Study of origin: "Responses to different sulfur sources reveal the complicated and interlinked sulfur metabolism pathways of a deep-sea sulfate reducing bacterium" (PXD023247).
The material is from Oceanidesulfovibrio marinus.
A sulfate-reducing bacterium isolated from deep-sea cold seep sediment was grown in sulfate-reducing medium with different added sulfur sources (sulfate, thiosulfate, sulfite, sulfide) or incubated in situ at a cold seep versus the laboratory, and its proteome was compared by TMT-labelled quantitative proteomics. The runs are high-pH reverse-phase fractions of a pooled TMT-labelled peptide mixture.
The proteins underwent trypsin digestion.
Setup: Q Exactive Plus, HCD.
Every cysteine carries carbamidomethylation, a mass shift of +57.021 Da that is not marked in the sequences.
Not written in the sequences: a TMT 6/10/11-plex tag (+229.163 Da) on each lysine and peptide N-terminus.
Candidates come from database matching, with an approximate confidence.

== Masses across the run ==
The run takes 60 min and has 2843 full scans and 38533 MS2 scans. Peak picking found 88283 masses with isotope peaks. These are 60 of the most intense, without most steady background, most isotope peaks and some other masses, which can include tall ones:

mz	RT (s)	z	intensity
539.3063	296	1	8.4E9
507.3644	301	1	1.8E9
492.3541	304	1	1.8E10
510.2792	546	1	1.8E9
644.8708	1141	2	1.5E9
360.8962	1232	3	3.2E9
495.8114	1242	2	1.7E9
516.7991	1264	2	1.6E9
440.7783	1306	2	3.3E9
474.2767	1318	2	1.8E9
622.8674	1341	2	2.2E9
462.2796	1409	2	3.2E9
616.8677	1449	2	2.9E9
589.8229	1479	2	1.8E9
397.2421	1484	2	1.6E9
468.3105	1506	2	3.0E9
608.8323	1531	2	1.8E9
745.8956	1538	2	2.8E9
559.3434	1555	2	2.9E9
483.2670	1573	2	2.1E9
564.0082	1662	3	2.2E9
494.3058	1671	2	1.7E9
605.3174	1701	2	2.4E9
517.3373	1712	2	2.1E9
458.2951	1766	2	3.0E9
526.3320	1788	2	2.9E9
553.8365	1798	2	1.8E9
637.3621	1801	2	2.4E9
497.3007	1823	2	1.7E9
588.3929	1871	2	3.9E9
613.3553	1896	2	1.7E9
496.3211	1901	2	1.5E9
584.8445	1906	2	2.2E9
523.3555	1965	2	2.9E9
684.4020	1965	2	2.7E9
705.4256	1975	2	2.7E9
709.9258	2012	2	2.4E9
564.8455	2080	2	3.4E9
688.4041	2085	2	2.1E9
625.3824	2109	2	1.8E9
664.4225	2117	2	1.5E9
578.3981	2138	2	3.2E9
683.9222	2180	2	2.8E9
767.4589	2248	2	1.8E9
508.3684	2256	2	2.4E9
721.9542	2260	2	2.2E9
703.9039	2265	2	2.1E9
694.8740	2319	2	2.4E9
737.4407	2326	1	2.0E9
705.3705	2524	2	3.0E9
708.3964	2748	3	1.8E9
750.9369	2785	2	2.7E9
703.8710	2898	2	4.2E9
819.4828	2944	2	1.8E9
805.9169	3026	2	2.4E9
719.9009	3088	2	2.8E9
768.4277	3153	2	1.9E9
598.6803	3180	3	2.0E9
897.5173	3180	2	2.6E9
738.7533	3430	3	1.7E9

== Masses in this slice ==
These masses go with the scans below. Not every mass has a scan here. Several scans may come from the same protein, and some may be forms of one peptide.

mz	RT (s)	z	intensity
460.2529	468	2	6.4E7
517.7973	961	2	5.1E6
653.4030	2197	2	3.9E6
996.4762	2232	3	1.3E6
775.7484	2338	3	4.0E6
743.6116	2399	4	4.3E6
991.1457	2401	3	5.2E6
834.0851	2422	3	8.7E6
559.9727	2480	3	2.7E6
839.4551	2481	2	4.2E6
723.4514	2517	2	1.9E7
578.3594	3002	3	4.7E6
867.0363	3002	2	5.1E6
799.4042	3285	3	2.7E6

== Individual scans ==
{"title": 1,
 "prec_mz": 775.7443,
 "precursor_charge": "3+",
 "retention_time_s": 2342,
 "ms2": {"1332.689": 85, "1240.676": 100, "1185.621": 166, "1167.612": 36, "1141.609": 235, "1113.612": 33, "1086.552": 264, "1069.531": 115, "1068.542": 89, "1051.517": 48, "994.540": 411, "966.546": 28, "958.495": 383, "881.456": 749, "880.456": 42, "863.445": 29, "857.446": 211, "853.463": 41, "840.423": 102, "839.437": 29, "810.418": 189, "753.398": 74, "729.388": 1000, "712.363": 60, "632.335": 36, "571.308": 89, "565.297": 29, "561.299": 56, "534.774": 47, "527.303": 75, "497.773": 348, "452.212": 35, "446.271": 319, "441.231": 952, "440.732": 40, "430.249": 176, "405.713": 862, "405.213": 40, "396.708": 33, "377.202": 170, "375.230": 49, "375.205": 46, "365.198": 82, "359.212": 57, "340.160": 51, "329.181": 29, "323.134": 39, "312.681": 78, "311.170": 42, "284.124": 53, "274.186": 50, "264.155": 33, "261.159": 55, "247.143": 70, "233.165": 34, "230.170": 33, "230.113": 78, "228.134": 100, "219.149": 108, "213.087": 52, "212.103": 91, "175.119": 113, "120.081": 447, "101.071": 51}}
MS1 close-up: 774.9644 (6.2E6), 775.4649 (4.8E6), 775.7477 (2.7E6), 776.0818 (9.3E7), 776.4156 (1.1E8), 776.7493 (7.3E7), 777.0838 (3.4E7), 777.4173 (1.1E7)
Likeliest peptide: no reliable match

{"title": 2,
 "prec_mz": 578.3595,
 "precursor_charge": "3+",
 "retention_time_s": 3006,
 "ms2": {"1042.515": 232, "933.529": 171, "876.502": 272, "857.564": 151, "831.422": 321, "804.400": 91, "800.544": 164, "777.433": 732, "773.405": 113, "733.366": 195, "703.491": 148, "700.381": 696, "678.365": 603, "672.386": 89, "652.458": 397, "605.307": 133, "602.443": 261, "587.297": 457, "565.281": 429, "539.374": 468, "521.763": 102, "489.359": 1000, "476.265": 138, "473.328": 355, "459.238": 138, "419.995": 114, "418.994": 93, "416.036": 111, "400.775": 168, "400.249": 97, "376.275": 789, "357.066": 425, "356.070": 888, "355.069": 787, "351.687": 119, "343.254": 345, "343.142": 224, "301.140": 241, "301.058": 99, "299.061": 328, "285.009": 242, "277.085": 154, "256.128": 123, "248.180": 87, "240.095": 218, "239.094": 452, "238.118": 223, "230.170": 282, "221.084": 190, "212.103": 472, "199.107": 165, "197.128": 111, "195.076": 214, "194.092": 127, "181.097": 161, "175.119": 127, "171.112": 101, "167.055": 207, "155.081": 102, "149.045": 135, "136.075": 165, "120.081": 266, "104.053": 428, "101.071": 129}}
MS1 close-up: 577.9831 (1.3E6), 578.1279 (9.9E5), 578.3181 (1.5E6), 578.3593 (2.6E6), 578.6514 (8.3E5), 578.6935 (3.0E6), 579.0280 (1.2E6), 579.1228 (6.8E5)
Likeliest peptide: GYDIVVGPTILK
Reliability: 99%
Other contenders: none in contention
Labelled peaks:
489.359 y2
376.275 y1
777.433 b5
678.365 b4
565.281 b3
230.170 tag ion
876.502 b6
602.443 y3
238.118 internal-GPT-H2O
933.529 b7
400.775 y5^2
136.075 imm. Y
800.544 y5
857.564 y6
703.491 y4
256.128 internal-GPT
Probable second peptide in the scan: IPVIM[Oxidation]EAQEVMAR, 3+, precursor 577.98. Ions: y1 175.119, y4 476.265, b3 539.374, y5 605.307, b4 652.458, y6 733.366, y7 804.400

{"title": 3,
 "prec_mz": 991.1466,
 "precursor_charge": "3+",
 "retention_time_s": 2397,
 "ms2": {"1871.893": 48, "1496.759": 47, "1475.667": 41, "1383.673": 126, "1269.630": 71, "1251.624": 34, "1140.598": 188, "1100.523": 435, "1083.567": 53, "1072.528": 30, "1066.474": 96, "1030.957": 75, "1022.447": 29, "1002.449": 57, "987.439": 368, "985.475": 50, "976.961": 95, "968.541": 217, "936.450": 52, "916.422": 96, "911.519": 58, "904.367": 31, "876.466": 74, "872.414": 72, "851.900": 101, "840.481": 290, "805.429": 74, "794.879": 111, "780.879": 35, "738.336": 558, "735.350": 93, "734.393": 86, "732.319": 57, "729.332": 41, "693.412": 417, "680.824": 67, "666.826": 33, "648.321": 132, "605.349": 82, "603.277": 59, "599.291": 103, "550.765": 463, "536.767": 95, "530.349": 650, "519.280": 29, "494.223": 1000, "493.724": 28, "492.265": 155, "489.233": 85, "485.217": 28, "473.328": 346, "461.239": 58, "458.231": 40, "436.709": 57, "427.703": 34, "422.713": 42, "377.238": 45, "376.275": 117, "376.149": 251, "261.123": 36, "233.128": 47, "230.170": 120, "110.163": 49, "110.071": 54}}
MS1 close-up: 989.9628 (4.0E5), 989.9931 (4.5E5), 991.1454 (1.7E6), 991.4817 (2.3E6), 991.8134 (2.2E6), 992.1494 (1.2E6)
Likeliest peptide: SAMESHDLPYDINEGDGAFYGPK
Reliability: 99%
Other contenders: none in contention
Labelled peaks:
494.223 b7^2
530.349 y3
738.336 b11^2
550.765 b8^2
1100.523 b8
693.412 y4
987.439 b7
473.328 y2
840.481 y5
376.149 internal-PYD
968.541 y7
1140.598 y9
648.321 b4
1383.673 y11
230.170 tag ion
376.275 y1
794.879 b12^2
599.291 b9^2
851.900 b13^2
1066.474 b18^2
916.422 b14^2
735.350 b5
489.233 internal-DLPY
1030.957 b17^2
872.414 b6
1269.630 y10
680.824 b10^2
603.277 internal-PYDIN
911.519 y6
732.319 internal-PYDINE
436.709 b6^2
1002.449 b16^2
110.071 imm. H
1083.567 y8
936.450 y15^2
985.475 prec-NH3^3
1871.893 y15
1496.759 y12
233.128 internal-PY-CO
729.332 b11-H2O^2
1475.667 b11
261.123 internal-PY
1251.624 y10-H2O
427.703 b6-H2O^2
1072.528 a8
519.280 b3
1022.447 b17-NH3^2
485.217 b7-H2O^2

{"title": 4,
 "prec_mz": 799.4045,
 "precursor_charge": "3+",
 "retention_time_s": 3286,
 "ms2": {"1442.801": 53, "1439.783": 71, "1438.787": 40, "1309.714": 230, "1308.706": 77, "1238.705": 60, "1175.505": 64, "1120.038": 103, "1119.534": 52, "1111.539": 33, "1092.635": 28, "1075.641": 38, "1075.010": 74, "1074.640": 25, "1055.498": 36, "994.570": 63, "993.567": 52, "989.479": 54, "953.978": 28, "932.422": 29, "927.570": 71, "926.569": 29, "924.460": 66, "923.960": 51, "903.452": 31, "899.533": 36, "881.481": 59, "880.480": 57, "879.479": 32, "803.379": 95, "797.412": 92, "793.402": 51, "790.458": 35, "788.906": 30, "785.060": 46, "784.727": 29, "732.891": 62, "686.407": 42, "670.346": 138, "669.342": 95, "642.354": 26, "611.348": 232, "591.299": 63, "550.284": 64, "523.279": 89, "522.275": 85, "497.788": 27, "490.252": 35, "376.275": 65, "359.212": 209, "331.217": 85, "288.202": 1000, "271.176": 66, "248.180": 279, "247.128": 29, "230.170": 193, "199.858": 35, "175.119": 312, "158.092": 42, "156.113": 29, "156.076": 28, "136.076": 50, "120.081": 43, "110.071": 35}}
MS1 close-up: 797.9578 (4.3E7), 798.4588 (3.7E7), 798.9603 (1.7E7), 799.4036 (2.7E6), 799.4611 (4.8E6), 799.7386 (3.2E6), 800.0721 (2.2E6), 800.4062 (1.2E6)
Likeliest peptide: no confident match

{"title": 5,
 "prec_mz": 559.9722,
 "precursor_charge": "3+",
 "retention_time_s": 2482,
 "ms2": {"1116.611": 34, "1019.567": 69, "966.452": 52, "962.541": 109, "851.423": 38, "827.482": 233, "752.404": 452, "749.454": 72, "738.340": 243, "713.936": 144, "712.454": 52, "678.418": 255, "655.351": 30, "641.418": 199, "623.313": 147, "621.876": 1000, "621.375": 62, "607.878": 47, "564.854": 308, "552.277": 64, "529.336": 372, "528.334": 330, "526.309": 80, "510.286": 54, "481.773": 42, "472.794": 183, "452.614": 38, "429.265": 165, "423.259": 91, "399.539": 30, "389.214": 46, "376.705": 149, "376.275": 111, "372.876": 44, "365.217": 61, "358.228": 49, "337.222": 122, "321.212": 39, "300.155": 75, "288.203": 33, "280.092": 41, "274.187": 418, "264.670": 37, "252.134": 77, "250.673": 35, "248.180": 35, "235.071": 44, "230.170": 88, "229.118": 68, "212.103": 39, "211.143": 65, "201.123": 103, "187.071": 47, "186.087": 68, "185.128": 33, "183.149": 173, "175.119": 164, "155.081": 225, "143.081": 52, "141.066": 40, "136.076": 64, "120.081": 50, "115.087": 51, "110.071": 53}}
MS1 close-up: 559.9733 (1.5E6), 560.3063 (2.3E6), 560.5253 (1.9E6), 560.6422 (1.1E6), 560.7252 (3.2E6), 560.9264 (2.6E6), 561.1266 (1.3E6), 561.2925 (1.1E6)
Likeliest peptide: QAVLADIDAYDVR
Reliability: 99%
Other contenders: none in contention
Labelled peaks:
274.187 y2
528.334 b3
738.340 y6
827.482 b6
641.418 b4
429.265 b2
175.119 y1
623.313 y5
230.170 tag ion
300.155 internal-LAD
552.277 y4
136.076 imm. Y
712.454 b5
966.452 y8
358.228 b1
389.214 y3
851.423 y7

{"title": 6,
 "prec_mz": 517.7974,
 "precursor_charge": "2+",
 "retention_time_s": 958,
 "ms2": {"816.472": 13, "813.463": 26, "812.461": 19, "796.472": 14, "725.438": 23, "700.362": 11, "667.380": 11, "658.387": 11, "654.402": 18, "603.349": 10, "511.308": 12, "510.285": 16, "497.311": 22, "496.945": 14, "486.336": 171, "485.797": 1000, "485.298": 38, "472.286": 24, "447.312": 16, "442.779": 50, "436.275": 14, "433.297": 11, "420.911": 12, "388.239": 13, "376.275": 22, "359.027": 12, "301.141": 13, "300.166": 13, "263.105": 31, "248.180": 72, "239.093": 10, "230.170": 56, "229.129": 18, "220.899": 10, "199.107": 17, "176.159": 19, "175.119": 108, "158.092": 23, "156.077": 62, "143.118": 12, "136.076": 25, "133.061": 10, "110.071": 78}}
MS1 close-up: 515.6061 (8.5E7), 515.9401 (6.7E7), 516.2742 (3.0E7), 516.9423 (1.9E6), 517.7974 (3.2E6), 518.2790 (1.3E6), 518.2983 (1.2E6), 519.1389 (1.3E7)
Likeliest peptide: M[Oxidation]EIVAAR
Reliability: 60%
Other contenders: none in contention
Labelled peaks:
485.797 prec-CH4SO^2
175.119 y1
230.170 tag ion
725.438 b5-CH4SO
158.092 y1-NH3
229.129 y2-NH3
654.402 b4-CH4SO
796.472 b6-CH4SO
300.166 y3-NH3
658.387 y6

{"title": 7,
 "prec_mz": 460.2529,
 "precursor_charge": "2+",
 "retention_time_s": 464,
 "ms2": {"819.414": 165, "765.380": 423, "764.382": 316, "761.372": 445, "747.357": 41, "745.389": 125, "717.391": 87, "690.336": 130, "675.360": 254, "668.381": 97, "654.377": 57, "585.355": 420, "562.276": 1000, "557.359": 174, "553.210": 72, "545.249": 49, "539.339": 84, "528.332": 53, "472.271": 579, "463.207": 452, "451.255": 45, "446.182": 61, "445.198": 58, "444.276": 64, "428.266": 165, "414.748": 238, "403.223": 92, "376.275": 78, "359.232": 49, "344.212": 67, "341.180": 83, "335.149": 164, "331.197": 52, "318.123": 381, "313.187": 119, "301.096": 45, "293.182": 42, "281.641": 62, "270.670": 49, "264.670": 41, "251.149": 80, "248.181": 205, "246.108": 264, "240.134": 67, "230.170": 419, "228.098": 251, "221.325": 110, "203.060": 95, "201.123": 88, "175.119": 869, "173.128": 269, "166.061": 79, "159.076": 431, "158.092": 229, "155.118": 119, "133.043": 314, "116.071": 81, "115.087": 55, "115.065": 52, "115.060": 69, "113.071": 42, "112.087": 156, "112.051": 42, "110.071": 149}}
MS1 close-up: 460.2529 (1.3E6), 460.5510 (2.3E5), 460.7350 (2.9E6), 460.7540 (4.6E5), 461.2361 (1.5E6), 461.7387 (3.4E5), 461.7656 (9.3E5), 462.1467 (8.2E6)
Likeliest peptide: GAVGACR
Reliability: 85%
Other contenders: none in contention
Labelled peaks:
562.276 y5
175.119 y1
463.207 y4
585.355 b5
230.170 tag ion
318.123 y2-NH3
133.043 imm. C(cam)
158.092 y1-NH3
557.359 a5
335.149 y2
112.087 imm. R-NH3
745.389 b6
717.391 a6
281.641 y5^2
446.182 y4-NH3
445.198 y4-H2O
545.249 y5-NH3

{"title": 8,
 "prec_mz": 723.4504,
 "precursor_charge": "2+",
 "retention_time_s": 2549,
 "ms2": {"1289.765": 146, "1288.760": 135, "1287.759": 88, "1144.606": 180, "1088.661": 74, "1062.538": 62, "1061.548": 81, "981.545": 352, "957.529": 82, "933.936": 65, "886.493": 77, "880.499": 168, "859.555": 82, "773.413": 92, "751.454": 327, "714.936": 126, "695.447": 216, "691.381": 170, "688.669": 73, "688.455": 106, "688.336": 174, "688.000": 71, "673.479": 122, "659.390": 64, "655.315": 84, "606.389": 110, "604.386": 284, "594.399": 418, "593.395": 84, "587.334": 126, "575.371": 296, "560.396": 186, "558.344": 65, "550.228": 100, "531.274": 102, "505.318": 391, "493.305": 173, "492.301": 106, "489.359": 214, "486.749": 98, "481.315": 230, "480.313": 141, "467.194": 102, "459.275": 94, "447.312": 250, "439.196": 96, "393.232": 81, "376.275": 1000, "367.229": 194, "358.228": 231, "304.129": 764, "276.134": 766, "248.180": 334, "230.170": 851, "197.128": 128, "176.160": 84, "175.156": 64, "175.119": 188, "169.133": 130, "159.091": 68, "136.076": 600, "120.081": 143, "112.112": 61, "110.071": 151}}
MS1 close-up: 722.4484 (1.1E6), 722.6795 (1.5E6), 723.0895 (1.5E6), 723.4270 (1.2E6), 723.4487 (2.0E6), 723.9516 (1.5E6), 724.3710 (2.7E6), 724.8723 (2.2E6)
Likeliest peptide: QTQWLALK
Reliability: 99%
Other contenders: none in contention
Labelled peaks:
376.275 y1
230.170 tag ion
358.228 b1
489.359 y2
560.396 y3
714.936 prec-NH3^2
587.334 b3
673.479 y4
459.275 b2
773.413 b4
859.555 y5
957.529 b6
886.493 b5
1088.661 y7
159.091 imm. W

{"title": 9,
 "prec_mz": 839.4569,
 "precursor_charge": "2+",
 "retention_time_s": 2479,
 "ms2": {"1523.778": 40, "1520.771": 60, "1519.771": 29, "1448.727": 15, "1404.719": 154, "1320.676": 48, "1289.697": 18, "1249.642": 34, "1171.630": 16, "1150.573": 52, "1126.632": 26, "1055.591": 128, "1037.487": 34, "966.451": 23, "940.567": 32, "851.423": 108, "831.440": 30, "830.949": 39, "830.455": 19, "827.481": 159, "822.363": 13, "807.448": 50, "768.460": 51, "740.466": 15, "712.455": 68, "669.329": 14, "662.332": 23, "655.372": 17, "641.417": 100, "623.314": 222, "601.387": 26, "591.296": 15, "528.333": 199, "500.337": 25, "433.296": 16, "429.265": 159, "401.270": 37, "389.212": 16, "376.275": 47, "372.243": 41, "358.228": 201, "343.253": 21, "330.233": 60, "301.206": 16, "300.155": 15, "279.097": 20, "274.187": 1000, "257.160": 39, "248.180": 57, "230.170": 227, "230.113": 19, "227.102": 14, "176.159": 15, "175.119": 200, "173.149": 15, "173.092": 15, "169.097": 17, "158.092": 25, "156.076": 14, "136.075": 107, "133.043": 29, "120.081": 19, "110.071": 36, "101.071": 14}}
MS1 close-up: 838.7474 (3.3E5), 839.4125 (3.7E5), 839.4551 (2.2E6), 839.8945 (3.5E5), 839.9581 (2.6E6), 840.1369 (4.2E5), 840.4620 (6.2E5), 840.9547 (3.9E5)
The same neutral mass as scan 5, in a different charge state and at about the same time. The peaks in common include that scan's b5, b6, y1, y2, y3, y5, y7 and y8.
Likeliest peptide: QAVLADIDAYDVR
Reliability: 99%
Other contenders: none in contention
Labelled peaks:
274.187 y2
230.170 tag ion
623.314 y5
358.228 b1
175.119 y1
528.333 b3
429.265 b2
827.481 b6
1404.719 b11
1055.591 b8
851.423 y7
136.075 imm. Y
641.417 b4
712.455 b5
330.233 a1
1150.573 y10
1320.676 y12
257.160 y2-NH3
401.270 a2
1037.487 y9
1249.642 y11
940.567 b7
1126.632 b9
158.092 y1-NH3
500.337 a3
966.451 y8
279.097 internal-YD
830.455 prec-H2O^2
1289.697 b10
389.212 y3
300.155 internal-LAD
101.071 imm. Q

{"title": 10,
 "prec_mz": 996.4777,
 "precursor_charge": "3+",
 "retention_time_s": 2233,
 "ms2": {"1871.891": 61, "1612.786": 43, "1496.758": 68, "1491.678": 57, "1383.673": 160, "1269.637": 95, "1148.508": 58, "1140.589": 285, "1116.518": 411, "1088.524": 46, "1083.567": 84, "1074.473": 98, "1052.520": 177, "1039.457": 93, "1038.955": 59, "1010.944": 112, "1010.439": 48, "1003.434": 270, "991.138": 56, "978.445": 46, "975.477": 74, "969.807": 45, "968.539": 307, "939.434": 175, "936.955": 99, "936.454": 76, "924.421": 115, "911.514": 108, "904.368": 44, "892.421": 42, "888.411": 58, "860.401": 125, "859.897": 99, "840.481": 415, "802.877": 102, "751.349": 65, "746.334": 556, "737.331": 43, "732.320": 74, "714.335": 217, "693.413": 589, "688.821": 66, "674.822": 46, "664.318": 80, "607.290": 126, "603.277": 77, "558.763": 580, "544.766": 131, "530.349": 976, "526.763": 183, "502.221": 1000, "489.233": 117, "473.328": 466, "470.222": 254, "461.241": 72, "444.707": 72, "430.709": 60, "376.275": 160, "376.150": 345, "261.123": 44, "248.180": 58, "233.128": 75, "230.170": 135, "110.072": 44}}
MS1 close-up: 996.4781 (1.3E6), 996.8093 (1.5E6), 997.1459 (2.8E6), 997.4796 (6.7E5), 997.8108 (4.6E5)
Compared with scan 3, the neutral mass is about 15.99 Da heavier. The peaks in common include scan 3's y7, y8, y9, y10, y11, y12, y15 and y15^2. Shifted by that mass, divided by the ion's charge: that scan's b4 to 664.318, b5 to 751.349, b6 to 888.411, b6^2 to 444.707, b7 to 1003.434.
Likeliest peptide: SAM[Oxidation]ESHDLPYDINEGDGAFYGPK
Reliability: 99%
Other contenders: none in contention
Labelled peaks:
502.221 b7^2
530.349 y3
693.413 y4
558.763 b8^2
746.334 b11^2
473.328 y2
840.481 y5
1116.518 b8
376.150 internal-PYD
968.539 y7
1140.589 y9
1003.434 b7
1052.520 b8-CH4SO
939.434 b7-CH4SO
376.275 y1
1383.673 y11
230.170 tag ion
607.290 b9^2
860.401 b13^2 13C
489.233 internal-DLPY
924.421 b14^2
1010.944 b16^2 13C
911.514 y6
802.877 b12^2
859.897 b13^2
936.955 y15^2 13C
1074.473 b18^2
1269.637 y10
1039.457 b17^2 13C
1083.567 y8
664.318 b4
603.277 internal-PYDIN
936.454 y15^2
233.128 internal-PY-CO
732.320 internal-PYDINE
444.707 b6^2
1496.758 y12
688.821 b10^2
751.349 b5
1871.891 y15
1038.955 b17^2
888.411 b6
1010.439 b16^2
1088.524 a8
261.123 internal-PY
110.072 imm. H
737.331 b11-H2O^2

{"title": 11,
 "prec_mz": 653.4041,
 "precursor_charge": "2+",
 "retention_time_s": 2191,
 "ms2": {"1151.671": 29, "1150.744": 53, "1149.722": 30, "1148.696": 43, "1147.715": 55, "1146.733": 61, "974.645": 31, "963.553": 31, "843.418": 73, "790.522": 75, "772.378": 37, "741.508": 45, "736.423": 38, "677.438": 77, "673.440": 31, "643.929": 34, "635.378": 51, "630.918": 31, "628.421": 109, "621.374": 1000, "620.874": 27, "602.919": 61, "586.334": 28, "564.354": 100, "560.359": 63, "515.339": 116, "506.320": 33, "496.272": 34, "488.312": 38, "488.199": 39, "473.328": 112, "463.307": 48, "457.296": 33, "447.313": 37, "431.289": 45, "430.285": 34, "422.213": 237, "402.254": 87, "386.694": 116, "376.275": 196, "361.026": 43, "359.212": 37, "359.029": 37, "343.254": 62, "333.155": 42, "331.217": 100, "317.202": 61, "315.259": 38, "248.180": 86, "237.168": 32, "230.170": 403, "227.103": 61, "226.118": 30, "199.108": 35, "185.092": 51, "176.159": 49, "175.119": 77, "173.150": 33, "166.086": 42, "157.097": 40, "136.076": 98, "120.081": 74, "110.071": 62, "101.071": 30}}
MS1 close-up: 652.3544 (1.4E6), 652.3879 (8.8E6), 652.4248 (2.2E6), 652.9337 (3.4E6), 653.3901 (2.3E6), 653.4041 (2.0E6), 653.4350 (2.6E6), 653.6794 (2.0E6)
Likeliest peptide: LNLTMQK
Reliability: 90%
Other contenders: none in contention
Labelled peaks:
230.170 tag ion
376.275 y1
343.254 b1
635.378 y3
736.423 y4
315.259 a1
457.296 b2
963.553 y6
101.071 imm. Q

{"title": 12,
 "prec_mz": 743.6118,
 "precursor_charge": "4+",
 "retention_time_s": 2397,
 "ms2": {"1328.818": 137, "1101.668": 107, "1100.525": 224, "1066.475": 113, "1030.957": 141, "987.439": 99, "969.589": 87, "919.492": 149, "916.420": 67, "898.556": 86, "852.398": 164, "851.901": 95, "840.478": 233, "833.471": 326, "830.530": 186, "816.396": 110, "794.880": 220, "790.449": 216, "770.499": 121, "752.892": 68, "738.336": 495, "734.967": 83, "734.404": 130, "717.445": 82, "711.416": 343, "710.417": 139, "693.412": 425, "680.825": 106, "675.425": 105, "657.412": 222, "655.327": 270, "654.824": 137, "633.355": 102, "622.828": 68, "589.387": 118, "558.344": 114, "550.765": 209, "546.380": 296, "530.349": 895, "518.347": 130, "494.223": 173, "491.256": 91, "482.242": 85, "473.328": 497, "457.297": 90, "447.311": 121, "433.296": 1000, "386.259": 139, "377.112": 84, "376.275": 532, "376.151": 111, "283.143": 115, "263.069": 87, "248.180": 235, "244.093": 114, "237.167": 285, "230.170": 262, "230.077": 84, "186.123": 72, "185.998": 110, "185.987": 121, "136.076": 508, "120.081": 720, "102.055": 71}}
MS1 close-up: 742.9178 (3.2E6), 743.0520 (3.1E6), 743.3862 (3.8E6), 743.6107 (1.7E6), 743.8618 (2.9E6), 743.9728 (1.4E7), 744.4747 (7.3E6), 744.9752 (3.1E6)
The same neutral mass as scan 3, at another charge and at about the same time. Shared peaks include that scan's b14^2, b17^2, b18^2, y1, y2, y3, y4 and y5.
Likeliest peptide: SAMESHDLPYDINEGDGAFYGPK
Reliability: 99%
Other contenders: none in contention
Labelled peaks:
530.349 y3
120.081 imm. F
376.275 y1
136.076 imm. Y
473.328 y2
738.336 b11^2
693.412 y4
237.167 y2^2
230.170 tag ion
840.478 y5
1100.525 b8
794.880 b12^2
550.765 b8^2
494.223 b7^2
852.398 b13^2 13C
1030.957 b17^2
244.093 internal-NE
1066.475 b18^2
376.151 internal-PYD
680.825 b10^2
987.439 b7
851.901 b13^2
230.077 internal-GDG
102.055 imm. E
916.420 b14^2
Probable second peptide in the scan: GVATVLQAAAK, 2+, precursor 743.97. Ions: b2 386.259, y2 447.311, b3 457.297, y3 518.347, b4 558.344, y4 589.387, b5 657.412, y5 717.445, b6 770.499, y6 830.530, b7 898.556, b8 969.589

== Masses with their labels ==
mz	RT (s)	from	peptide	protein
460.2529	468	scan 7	GAVGACR	nuoG
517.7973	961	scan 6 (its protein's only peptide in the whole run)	M[Oxidation]EIVAAR (uncertain)	DUF1499 domain-containing protein (A0A6P1ZG42), if the peptide is right (rests on one peptide)
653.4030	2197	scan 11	LNLTMQK	nuoG
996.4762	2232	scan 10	SAM[Oxidation]ESHDLPYDINEGDGAFYGPK	thrS
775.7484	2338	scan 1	unknown	-
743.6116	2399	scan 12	SAMESHDLPYDINEGDGAFYGPK	thrS
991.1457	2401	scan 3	SAMESHDLPYDINEGDGAFYGPK	thrS
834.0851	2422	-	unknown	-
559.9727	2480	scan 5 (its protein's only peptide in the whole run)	QAVLADIDAYDVR	Metallophosphoesterase family protein (A0ABX6NKL4) (rests on one peptide)
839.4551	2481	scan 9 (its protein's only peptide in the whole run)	QAVLADIDAYDVR	Metallophosphoesterase family protein (A0ABX6NKL4) (rests on one peptide)
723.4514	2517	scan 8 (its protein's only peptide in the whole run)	QTQWLALK	malQ (rests on one peptide)
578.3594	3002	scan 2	GYDIVVGPTILK	thrS
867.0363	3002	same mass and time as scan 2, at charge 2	GYDIVVGPTILK	thrS
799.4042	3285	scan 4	unknown	-

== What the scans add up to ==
- Scans 2, 3, 10 and 12: 2 peptides of Threonine--tRNA ligase (thrS, A0ABX6NJM7). These scans cover residues 288-299 and 441-463 of its 651 residues.
- Scans 7 and 11: 2 peptides of NADH-quinone oxidoreductase (nuoG, A0ABX6NFY8). These scans cover residues 41-47 and 672-678 of its 850 residues.